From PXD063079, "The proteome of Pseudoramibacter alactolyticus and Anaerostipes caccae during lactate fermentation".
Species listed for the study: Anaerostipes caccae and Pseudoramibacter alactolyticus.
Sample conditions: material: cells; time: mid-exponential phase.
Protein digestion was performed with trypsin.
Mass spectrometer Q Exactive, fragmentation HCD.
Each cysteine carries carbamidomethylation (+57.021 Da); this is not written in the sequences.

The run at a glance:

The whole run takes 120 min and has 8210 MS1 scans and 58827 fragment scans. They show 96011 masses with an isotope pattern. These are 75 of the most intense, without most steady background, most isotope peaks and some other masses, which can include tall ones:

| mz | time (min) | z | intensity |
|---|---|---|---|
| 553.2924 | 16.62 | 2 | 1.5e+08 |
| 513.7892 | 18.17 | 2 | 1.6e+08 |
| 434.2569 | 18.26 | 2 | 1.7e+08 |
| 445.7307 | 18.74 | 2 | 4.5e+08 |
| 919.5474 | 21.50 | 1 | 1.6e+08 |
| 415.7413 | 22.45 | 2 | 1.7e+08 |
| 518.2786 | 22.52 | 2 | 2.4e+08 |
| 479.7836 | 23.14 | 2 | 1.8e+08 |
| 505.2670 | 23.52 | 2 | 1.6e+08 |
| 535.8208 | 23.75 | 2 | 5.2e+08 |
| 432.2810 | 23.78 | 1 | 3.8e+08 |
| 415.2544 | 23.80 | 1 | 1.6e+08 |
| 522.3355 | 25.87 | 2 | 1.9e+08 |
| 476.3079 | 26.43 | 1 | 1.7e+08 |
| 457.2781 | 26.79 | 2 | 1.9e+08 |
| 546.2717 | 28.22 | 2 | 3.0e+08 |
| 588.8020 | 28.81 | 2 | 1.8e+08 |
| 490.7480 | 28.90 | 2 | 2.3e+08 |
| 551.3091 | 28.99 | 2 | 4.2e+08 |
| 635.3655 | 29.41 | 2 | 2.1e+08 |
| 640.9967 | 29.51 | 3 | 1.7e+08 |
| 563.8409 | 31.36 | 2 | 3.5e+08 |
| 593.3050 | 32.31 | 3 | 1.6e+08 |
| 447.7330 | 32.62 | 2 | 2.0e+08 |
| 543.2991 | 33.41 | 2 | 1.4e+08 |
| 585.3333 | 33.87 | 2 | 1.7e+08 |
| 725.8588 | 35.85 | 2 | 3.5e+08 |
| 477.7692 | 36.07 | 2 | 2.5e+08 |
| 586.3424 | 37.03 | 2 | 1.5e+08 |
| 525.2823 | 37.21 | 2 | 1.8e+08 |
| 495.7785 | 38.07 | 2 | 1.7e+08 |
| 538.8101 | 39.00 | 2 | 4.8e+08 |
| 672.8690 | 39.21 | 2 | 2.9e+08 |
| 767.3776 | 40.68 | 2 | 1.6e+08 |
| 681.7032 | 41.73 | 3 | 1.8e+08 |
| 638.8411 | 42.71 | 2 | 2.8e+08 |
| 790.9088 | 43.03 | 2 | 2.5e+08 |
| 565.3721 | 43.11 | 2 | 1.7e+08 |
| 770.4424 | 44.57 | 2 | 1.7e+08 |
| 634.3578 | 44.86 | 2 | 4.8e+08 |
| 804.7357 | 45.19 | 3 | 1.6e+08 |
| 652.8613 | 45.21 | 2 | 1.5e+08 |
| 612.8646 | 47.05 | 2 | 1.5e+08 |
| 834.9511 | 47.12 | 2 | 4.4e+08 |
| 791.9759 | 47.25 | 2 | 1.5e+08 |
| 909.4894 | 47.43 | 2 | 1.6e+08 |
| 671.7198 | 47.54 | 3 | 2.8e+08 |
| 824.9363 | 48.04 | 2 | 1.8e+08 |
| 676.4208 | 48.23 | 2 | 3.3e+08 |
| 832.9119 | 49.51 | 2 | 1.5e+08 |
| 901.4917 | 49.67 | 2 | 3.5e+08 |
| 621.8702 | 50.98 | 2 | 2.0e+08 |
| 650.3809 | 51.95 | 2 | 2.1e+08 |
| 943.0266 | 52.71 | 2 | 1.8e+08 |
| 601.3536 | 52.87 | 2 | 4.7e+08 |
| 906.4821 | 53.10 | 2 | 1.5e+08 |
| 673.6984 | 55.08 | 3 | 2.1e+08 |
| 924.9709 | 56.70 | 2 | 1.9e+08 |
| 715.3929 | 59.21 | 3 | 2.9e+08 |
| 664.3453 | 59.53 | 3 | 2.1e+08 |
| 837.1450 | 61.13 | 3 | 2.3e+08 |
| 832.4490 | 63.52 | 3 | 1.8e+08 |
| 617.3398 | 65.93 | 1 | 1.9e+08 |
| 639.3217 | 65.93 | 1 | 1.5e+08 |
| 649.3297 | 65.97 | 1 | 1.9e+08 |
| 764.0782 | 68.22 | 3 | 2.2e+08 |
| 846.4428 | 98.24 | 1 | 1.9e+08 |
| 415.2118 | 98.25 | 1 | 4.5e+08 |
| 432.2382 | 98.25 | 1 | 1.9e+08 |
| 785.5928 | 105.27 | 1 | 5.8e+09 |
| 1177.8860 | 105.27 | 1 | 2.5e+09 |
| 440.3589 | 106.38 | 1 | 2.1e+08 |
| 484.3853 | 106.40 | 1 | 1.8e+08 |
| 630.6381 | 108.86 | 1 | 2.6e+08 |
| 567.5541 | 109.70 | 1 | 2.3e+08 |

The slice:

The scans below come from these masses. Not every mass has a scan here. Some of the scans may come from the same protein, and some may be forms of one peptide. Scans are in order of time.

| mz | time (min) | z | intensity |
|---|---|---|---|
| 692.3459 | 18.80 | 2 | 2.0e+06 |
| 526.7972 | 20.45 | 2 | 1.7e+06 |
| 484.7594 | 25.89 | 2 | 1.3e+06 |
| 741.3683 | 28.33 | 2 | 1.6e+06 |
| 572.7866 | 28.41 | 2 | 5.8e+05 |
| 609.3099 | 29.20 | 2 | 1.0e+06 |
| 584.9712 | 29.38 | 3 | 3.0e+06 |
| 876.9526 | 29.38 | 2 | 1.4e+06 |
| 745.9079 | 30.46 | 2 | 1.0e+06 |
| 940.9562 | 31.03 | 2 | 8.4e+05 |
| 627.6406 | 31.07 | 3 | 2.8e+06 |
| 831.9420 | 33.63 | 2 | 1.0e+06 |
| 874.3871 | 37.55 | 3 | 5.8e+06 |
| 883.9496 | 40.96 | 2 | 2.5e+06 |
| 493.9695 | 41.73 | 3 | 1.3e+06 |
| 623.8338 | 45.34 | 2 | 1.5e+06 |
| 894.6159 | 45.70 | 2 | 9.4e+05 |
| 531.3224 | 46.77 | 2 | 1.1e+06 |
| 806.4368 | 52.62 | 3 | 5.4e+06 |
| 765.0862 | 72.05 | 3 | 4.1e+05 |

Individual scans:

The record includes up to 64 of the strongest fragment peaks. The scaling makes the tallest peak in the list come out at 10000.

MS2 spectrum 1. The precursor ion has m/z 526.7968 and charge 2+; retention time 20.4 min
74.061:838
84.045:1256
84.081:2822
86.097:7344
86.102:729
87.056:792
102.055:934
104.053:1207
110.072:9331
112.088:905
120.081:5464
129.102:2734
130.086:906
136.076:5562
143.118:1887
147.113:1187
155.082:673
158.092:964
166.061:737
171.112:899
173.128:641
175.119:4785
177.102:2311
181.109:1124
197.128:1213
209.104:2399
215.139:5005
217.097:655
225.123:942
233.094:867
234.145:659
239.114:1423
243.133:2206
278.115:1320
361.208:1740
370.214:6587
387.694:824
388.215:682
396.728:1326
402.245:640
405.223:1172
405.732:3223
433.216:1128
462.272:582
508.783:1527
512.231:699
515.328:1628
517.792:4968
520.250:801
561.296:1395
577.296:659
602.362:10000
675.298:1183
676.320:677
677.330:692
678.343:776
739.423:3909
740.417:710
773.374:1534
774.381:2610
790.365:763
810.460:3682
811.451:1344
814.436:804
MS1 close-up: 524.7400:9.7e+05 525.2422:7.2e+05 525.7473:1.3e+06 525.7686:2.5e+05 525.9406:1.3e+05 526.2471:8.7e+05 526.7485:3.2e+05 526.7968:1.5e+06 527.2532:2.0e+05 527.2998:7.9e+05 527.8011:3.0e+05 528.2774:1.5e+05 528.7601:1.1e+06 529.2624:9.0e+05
Fragment matches:
y1 +R 175.119
y3 +NL 402.245
y4 +I 515.328
y5 +S 602.362
y6 +H 739.423
y6++ 370.214
y7 +A 810.460
y7++ 405.732
y8++ +L 462.272
b2 +EL 243.133
y1-NH3 158.092
y6-H2O++ 361.208
y7-H2O++ 396.728
b2-H2O 225.123
b4-H2O 433.216
b5-H2O 520.250
a1 102.055
a2 215.139
p-H2O++ 517.792
internal AH-CO 181.109
internal AH 209.104
imm(E-H2O) 84.045
imm(L/I) 86.097
imm(N) 87.056
imm(H) 110.072
imm(R-NH3) 112.088
Match: ELAHSINLR
ID confidence: 0.99
Runners-up: n/a
Protein: Ribosome-binding factor A (rbfA, B0MD23, Anaerostipes caccae)

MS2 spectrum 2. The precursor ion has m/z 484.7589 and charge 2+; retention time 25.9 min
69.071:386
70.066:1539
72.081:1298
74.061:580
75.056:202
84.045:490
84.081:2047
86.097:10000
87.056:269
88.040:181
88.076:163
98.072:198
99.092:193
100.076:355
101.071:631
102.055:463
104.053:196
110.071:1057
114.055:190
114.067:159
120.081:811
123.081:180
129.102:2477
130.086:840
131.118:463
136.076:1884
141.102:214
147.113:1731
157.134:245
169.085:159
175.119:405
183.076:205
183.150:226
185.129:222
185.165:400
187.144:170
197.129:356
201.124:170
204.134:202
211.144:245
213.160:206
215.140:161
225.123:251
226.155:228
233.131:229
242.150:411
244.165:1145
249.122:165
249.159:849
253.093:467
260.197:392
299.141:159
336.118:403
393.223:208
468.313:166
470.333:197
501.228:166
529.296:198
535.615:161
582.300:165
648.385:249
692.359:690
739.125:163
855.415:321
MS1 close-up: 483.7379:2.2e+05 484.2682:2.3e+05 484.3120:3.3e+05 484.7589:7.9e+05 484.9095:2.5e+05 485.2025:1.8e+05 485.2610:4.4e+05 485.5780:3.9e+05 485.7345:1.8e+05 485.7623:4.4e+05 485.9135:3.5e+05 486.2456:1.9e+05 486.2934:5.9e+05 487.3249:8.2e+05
Fragment matches:
y1 +K 147.113
y2 +P 244.165
y5 +GDL 529.296
y6 +Y 692.359
y7 +Y 855.415
y1-H2O 129.102
y1-NH3 130.086
y2-H2O 226.155
a2 249.159
internal LP-CO 183.150
internal LP 211.144
internal YGD 336.118
imm(P) 70.066
imm(K-NH3) 84.081
imm(L/I) 86.097
imm(D) 88.040
imm(Y) 136.076
Match: IYYGDLPK
ID confidence: 0.98
Runners-up: n/a
Protein: Bacterial Ig domain-containing protein (ANACAC_02951, B0MHI9, Anaerostipes caccae)

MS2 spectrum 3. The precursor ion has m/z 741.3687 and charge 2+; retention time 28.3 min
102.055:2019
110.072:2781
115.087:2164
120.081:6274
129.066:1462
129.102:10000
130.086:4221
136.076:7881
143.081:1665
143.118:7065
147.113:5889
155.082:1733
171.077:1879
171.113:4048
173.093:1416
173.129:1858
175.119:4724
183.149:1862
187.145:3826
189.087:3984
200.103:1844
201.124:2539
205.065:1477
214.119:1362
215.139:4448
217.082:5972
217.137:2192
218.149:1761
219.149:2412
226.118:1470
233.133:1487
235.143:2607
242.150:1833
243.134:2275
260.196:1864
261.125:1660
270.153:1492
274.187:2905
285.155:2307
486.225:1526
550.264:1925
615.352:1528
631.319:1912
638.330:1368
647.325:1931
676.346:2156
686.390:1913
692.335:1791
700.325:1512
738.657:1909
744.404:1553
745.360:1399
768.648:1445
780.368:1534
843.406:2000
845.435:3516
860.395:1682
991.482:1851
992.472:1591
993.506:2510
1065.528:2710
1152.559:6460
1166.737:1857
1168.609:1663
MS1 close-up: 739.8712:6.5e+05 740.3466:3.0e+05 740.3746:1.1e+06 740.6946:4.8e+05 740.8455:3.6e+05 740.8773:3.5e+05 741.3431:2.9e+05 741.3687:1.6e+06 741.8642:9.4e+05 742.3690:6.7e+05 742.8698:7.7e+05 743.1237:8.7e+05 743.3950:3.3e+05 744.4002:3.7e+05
Fragment matches:
y1 +R 175.119
y2 +V 274.187
y5 +QND 631.319
y6 +L 744.404
y7 +T 845.435
y9 +GY 1065.528
y10 +S 1152.559
b2 +SE 217.082
y4-NH3 486.225
y8-NH3 991.482
a2 189.087
imm(E) 102.055
imm(Y) 136.076
Match: SEISGYTLQNDVR
ID confidence: 0.99
Runners-up: n/a
Protein: Bacterial Ig domain-containing protein (ANACAC_02951, B0MHI9, Anaerostipes caccae)

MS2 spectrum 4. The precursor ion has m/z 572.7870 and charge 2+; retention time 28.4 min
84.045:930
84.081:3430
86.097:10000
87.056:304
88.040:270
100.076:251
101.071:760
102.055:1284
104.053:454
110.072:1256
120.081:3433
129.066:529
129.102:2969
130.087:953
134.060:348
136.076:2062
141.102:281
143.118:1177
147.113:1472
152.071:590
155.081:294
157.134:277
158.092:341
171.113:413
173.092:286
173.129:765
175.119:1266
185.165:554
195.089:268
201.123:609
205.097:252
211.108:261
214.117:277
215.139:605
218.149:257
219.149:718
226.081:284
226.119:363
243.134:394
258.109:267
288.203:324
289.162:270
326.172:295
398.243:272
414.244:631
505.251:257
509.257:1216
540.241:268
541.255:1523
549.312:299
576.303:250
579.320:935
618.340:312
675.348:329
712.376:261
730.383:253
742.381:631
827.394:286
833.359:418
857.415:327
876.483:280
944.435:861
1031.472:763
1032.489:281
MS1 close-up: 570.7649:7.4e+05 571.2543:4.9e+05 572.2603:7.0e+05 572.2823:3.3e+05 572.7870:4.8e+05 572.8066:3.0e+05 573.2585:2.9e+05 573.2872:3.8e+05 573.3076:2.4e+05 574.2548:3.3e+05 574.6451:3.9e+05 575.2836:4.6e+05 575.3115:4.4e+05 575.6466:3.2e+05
Fragment matches:
y1 +R 175.119
y5 579.320
y6 +Y 742.381
y7 +D 857.415
y8 +S 944.435
y9 +S 1031.472
b2 +IS 201.123
y1-NH3 158.092
y4-H2O 414.244
a2 173.129
internal FG 205.097
imm(L/I) 86.097
imm(D) 88.040
imm(F) 120.081
imm(Y) 136.076
Match: ISSDYFGVTR
ID confidence: 0.99
Runners-up: n/a
Protein: Neutral/alkaline non-lysosomal ceramidase (ANACAC_01552, B0MDA9, Anaerostipes caccae)

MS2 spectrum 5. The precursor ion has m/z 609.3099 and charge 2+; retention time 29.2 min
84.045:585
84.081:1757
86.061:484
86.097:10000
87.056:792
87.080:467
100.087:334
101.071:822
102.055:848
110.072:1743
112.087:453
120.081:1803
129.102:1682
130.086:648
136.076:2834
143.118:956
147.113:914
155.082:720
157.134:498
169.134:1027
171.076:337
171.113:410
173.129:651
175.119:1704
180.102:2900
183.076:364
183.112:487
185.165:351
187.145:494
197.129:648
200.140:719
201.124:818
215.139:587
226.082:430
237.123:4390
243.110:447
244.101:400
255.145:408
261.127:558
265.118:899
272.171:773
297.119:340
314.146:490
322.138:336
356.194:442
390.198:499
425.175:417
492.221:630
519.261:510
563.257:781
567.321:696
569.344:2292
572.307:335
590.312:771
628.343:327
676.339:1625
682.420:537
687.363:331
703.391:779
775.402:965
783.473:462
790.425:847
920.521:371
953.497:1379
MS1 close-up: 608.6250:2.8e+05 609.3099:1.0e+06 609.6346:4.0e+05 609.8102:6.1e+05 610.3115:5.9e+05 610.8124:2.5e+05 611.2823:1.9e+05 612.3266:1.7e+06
Fragment matches:
y1 +K 147.113
y3 +QD 390.198
y5 +SL 590.312
y6 +L 703.391
y7 +S 790.425
y8 +Y 953.497
b2 +TY 265.118
y1-H2O 129.102
y1-NH3 130.086
y5-H2O 572.307
a2 237.123
imm(Q-NH3) 84.045
imm(K-NH3) 84.081
imm(L/I) 86.097
imm(Q) 101.071
imm(Y) 136.076
Match: TYYSLSLQDK
ID confidence: 0.99
Runners-up: n/a
Protein: HDIG domain protein (ANACAC_02494, B0MFF9, Anaerostipes caccae)

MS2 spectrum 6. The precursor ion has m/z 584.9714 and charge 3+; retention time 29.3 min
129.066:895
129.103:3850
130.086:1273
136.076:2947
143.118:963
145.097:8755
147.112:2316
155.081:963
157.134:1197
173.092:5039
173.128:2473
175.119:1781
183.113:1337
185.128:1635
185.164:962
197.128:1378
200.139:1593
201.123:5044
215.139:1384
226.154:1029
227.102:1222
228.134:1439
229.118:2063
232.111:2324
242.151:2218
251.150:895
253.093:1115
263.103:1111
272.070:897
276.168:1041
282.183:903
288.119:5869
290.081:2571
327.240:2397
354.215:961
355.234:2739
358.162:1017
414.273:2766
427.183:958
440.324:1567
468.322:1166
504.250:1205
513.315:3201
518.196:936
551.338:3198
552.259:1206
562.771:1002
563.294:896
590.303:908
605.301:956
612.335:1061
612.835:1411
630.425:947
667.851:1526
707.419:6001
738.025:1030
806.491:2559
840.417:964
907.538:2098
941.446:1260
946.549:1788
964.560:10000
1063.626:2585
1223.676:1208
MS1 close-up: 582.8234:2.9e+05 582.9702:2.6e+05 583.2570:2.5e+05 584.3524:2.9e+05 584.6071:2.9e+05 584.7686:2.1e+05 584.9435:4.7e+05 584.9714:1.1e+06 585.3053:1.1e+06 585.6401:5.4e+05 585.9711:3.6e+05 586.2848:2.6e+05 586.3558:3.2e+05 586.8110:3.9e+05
Fragment matches:
y1 +K 147.112
y4 +GPI 414.273
y5 +H 551.338
y5++ 276.168
y7 +GV 707.419
y7++ 354.215
y8 +V 806.491
y9 +T 907.538
y10 +G 964.560
y11 +V 1063.626
y12 +C 1223.676
y12++ 612.335
b2 +TA 173.092
b3 +D 288.119
y1-H2O 129.103
y1-NH3 130.086
y10-H2O 946.549
y13-H2O++ 667.851
b2-H2O 155.081
a2 145.097
internal TV-CO 173.128
internal TV-H2O 183.113
internal TV 201.123
internal DI 229.118
internal EC-H2O 272.070
internal EC 290.081
internal DIE 358.162
internal DIEC 518.196
y12++ isotope 612.835
Match: TADIECVGTVGVHGPIK
ID confidence: 0.99
Runners-up: n/a
Protein: LUD domain-containing protein (HMP0721_2472, E6MKD6, Pseudoramibacter alactolyticus)

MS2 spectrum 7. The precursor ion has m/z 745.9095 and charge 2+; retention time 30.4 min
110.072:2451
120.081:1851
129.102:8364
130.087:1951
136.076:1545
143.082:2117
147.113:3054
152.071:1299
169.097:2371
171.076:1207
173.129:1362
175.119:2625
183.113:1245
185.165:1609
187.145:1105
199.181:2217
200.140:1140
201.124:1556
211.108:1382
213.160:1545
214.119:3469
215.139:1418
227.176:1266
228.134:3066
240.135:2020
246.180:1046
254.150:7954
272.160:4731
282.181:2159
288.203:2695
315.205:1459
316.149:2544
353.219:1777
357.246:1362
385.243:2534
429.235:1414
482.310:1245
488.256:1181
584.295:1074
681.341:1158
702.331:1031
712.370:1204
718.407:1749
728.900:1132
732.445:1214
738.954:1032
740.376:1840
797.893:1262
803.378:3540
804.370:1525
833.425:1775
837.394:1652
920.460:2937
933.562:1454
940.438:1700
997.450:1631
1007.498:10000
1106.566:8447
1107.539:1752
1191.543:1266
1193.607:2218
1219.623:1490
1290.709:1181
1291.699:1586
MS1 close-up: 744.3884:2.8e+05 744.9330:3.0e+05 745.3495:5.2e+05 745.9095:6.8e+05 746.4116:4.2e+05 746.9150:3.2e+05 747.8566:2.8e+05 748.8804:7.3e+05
Fragment matches:
y1 +K 147.113
y2 +V 246.180
y7 718.407
y9 +SD 920.460
y10 +S 1007.498
y11 +V 1106.566
b3 +GTI 272.160
b4 +I 385.243
y1-H2O 129.102
y1-NH3 130.087
y3-H2O 315.205
b3-H2O 254.150
a4 357.246
Match: GTIIVSSDGTNLSVK
ID confidence: 0.99
Runners-up: n/a
Protein: ComEC family competence protein (ANACAC_00558, B0MAI3, Anaerostipes caccae)

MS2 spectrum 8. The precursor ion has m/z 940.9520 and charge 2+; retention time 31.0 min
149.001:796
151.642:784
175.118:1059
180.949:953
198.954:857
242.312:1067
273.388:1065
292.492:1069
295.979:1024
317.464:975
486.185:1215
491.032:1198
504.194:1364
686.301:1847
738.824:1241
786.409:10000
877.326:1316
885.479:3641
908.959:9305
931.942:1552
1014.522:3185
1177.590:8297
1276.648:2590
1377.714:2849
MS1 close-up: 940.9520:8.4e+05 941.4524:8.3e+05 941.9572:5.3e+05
Fragment matches:
y1 +R 175.118
y8 786.409
y9 +V 885.479
y10 +E 1014.522
y11 +Y 1177.590
y12 +V 1276.648
y13 +T 1377.714
b5 504.194
b5-H2O 486.185
b7-H2O 686.301
p-H2O++ 931.942
Match: TDTGETVYEVPAAGDSIR
ID confidence: 0.90
Runners-up: n/a
Protein: ComEC family competence protein (ANACAC_00558, B0MAI3, Anaerostipes caccae)

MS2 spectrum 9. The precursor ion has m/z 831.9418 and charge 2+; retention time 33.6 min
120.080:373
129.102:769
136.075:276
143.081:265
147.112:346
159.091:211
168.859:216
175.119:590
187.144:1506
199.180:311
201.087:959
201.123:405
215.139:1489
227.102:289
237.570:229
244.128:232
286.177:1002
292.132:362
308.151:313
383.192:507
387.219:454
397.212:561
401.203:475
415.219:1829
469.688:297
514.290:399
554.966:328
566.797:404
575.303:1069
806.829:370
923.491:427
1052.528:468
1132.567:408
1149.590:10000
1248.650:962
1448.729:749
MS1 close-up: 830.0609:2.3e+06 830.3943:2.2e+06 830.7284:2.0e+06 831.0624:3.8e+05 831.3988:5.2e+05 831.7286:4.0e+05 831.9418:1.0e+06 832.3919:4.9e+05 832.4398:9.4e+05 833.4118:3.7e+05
Fragment matches:
y1 +R 175.119
y8 923.491
y9 +E 1052.528
y10 +P 1149.590
y10++ 575.303
y11 +V 1248.650
y13 +AE 1448.729
b2 +TI 215.139
b3 +A 286.177
b4 +E 415.219
b5 +V 514.290
y10-NH3 1132.567
y10-NH3++ 566.797
b4-H2O 397.212
a2 187.144
internal AE 201.087
internal PE 227.102
imm(Y) 136.075
Match: TIAEVPENTSYVIAR
ID confidence: 0.99
Runners-up: n/a
Protein: Bacterial Ig domain-containing protein (ANACAC_02951, B0MHI9, Anaerostipes caccae)

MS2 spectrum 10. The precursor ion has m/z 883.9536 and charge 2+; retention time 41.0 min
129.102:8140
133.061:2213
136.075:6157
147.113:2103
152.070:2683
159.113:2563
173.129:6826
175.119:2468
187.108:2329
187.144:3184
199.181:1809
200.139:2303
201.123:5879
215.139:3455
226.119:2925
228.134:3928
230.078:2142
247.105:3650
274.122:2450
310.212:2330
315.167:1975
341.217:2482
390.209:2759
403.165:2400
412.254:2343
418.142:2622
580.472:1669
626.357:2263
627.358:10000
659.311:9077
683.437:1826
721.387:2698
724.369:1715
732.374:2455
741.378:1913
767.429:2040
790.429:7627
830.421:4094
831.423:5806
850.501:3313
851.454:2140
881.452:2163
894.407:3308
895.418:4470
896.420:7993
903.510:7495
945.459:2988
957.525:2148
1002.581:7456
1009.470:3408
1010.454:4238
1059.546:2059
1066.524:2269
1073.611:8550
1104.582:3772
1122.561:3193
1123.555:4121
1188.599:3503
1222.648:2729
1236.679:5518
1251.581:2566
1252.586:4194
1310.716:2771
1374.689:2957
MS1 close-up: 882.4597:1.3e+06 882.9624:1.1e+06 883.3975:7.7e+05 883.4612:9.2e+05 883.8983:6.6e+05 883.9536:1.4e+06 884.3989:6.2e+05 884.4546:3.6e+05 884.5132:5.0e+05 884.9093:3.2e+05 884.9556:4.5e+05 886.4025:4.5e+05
Fragment matches:
y1 +R 175.119
y5 627.358
y6 +Y 790.429
y7 +L 903.510
y8 +V 1002.581
y9 +A 1073.611
y10 +Y 1236.679
b2 +LC 274.122
b3 +E 403.165
internal CEQ 418.142
imm(Y) 136.075
Match: LCEQYAVLYPQLNR
ID confidence: 0.99
Runners-up: n/a
Protein: HDIG domain protein (ANACAC_02494, B0MFF9, Anaerostipes caccae)

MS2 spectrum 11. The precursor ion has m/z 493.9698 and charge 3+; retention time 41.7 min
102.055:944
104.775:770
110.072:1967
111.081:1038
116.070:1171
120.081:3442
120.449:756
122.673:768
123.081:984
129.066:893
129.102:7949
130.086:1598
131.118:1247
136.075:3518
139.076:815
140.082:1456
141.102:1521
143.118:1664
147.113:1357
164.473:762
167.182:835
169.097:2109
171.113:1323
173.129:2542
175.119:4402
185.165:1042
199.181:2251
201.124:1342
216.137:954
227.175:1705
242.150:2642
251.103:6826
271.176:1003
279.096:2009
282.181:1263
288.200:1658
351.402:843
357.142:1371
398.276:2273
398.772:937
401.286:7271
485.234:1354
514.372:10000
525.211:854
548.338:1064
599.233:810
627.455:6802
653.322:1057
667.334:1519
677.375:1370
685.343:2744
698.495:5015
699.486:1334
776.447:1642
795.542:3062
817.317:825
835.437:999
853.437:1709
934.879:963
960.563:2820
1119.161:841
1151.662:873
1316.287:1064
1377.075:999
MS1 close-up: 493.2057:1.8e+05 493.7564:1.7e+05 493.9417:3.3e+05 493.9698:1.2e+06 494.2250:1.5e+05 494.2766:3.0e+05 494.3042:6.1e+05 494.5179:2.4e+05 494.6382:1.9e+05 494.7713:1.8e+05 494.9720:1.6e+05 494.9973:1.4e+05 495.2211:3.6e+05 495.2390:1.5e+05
Fragment matches:
y1 +R 175.119
y2 +L 288.200
y3 +L 401.286
y4 +L 514.372
y5 +L 627.455
y6 +A 698.495
y7 +P 795.542
y7++ 398.276
y11 1151.662
b2 +LS 201.124
b7 685.343
b9 +PA 853.437
y2-NH3 271.176
b7-H2O 667.334
b9-H2O 835.437
a2 173.129
internal PA-CO 141.102
internal PA 169.097
internal LL-CO 199.181
internal LL 227.175
internal PAL 282.181
internal PDGS 357.142
Match: LSKPDGSPALLLLR
ID confidence: 0.99
Runners-up: n/a
Protein: Neutral/alkaline non-lysosomal ceramidase (ANACAC_01552, B0MDA9, Anaerostipes caccae)

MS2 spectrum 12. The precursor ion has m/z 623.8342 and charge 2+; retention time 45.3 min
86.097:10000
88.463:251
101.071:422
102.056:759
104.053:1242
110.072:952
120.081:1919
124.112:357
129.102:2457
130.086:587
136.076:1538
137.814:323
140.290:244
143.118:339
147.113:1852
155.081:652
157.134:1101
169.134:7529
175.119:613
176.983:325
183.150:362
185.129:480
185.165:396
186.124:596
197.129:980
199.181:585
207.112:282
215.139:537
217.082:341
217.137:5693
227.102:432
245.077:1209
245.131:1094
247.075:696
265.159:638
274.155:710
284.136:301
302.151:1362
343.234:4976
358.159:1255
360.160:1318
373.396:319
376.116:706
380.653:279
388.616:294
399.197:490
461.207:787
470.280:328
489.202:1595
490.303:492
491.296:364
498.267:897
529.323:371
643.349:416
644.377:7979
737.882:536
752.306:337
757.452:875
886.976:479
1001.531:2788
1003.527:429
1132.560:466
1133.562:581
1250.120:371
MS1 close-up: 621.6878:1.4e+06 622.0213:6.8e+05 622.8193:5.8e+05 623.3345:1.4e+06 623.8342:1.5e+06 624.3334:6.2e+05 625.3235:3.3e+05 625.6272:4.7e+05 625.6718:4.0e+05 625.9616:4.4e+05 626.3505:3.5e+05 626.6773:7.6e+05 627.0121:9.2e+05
Fragment matches:
y1 +K 147.113
y3 +PV 343.234
y4 +F 490.303
y6 +PG 644.377
y9 +DEI 1001.531
b2 +LM 245.131
b3 +D 360.160
b4 +E 489.202
y1-H2O 129.102
y1-NH3 130.086
a2 217.137
a4 461.207
internal PG 155.081
internal PV-CO 169.134
internal PV 197.129
internal DE-CO 217.082
internal DE 245.077
internal MD 247.075
internal PGF 302.151
internal DEI 358.159
internal MDE 376.116
internal PGFPV 498.267
imm(L/I) 86.097
imm(E) 102.056
imm(M) 104.053
imm(F) 120.081
Match: LMDEIPGFPVK as its M+1 isotope
ID confidence: 0.99
Runners-up: n/a
Protein: HDIG domain protein (ANACAC_02494, B0MFF9, Anaerostipes caccae)

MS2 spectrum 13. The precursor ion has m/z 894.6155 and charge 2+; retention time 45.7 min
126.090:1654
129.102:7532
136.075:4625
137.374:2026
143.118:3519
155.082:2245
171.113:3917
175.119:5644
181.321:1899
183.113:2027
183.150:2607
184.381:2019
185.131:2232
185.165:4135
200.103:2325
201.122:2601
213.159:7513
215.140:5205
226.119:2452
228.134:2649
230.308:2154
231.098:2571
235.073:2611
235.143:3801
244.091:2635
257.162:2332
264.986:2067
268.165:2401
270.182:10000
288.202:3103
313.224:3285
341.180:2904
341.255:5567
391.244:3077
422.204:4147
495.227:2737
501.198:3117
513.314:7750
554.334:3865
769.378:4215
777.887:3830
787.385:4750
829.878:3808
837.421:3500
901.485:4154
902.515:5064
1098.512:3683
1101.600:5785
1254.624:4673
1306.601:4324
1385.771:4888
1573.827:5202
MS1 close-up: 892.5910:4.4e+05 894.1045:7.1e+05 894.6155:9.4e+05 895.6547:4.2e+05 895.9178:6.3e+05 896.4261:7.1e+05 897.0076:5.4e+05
Fragment matches: none made
Match: none found

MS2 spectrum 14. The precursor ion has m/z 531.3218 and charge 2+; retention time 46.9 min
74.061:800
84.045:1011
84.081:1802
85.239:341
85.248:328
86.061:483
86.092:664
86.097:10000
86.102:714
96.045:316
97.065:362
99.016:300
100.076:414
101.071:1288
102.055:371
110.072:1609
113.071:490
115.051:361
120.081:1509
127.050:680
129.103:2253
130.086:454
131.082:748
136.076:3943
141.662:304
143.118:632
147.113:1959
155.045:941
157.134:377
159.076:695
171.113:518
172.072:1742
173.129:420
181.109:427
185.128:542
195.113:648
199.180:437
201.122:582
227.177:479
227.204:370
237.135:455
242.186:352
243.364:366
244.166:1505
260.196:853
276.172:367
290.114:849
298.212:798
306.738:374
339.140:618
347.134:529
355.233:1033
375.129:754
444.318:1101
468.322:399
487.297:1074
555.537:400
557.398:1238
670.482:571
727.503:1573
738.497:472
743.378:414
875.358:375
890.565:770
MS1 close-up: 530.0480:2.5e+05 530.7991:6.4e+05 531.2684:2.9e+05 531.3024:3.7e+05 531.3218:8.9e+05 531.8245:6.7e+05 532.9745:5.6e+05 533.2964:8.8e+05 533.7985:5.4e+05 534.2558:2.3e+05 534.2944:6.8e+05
Fragment matches:
y1 +K 147.113
y2 +I 260.196
y4 +AL 444.318
y5 +I 557.398
y6 +L 670.482
y7 +G 727.503
y8 +Y 890.565
b2 +GN 172.072
y1-H2O 129.103
y1-NH3 130.086
y2-H2O 242.186
b2-NH3 155.045
b4-NH3 375.129
internal GL-CO 143.118
internal IA-CO 157.134
internal GL 171.113
internal IA 185.128
internal LI-CO 199.180
internal LI 227.177
internal LIA 298.212
internal GLIA 355.233
imm(K-NH3) 84.081
imm(L/I) 86.097
imm(Y) 136.076
Match: GNYGLIALIK
ID confidence: 0.99
Runners-up: n/a
Protein: Bacterial Ig domain-containing protein (ANACAC_02951, B0MHI9, Anaerostipes caccae)

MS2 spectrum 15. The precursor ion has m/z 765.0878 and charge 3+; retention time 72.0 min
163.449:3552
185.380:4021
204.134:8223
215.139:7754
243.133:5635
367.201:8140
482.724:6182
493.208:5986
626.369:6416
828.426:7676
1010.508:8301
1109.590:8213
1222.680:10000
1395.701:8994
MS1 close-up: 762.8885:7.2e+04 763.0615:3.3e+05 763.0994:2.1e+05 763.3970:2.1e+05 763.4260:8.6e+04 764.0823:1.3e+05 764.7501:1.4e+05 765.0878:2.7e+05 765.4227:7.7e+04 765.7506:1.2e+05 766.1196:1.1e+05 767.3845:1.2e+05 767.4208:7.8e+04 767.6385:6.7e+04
Fragment matches:
y2 +GK 204.134
y3 +Y 367.201
y9 1010.508
y10 +V 1109.590
y11 +L 1222.680
b2 +EL 243.133
a2 215.139
Match: ELAASGVTELVLVAQETTLYGK as its M+1 isotope
ID confidence: 0.90
Runners-up: n/a
Protein: Ribosomal protein uS12 methylthiotransferase RimO (rimO, B0MJ50, Anaerostipes caccae)

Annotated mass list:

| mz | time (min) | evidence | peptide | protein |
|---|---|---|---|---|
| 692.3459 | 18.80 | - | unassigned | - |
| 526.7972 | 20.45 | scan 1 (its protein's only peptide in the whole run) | ELAHSINLR | rbfA (rests on one peptide) |
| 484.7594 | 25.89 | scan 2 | IYYGDLPK | Bacterial Ig domain-containing protein (B0MHI9) |
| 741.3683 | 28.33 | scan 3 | SEISGYTLQNDVR | Bacterial Ig domain-containing protein (B0MHI9) |
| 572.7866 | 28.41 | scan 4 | ISSDYFGVTR | Neutral/alkaline non-lysosomal ceramidase (B0MDA9) |
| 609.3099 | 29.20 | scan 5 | TYYSLSLQDK | HDIG domain protein (B0MFF9) |
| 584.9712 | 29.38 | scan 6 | TADIECVGTVGVHGPIK | LUD domain-containing protein (E6MKD6) |
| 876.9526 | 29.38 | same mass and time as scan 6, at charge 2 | TADIECVGTVGVHGPIK | LUD domain-containing protein (E6MKD6) |
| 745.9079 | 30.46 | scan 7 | GTIIVSSDGTNLSVK | ComEC family competence protein (B0MAI3) |
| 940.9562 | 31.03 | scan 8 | TDTGETVYEVPAAGDSIR | ComEC family competence protein (B0MAI3) |
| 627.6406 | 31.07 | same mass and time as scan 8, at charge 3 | TDTGETVYEVPAAGDSIR | ComEC family competence protein (B0MAI3) |
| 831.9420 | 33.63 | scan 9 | TIAEVPENTSYVIAR | Bacterial Ig domain-containing protein (B0MHI9) |
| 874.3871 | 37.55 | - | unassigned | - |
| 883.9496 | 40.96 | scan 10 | LCEQYAVLYPQLNR | HDIG domain protein (B0MFF9) |
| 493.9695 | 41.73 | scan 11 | LSKPDGSPALLLLR | Neutral/alkaline non-lysosomal ceramidase (B0MDA9) |
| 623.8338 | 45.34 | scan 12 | LMDEIPGFPVK as its M+1 isotope | HDIG domain protein (B0MFF9) |
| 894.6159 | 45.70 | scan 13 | unassigned | - |
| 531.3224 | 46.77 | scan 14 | GNYGLIALIK | Bacterial Ig domain-containing protein (B0MHI9) |
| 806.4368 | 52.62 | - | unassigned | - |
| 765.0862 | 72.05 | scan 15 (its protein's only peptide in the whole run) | ELAASGVTELVLVAQETTLYGK as its M+1 isotope | rimO (rests on one peptide) |

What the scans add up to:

- Scans 2, 3, 9 and 14: 4 peptides of Bacterial Ig domain-containing protein (ANACAC_02951, B0MHI9, Anaerostipes caccae). These scans cover residues 214-226, 301-315, 401-408 and 742-751 of its 764 residues.
- Scans 4 and 11: 2 peptides of Neutral/alkaline non-lysosomal ceramidase (ANACAC_01552, B0MDA9, Anaerostipes caccae). These scans cover residues 167-180 and 195-204 of its 448 residues.
- Scans 5, 10 and 12: 3 peptides of HDIG domain protein (ANACAC_02494, B0MFF9, Anaerostipes caccae). These scans cover residues 32-41, 170-183 and 229-239 of its 313 residues.
- Scans 7 and 8: 2 peptides of ComEC family competence protein (ANACAC_00558, B0MAI3, Anaerostipes caccae). These scans cover residues 171-188 and 327-341 of its 574 residues.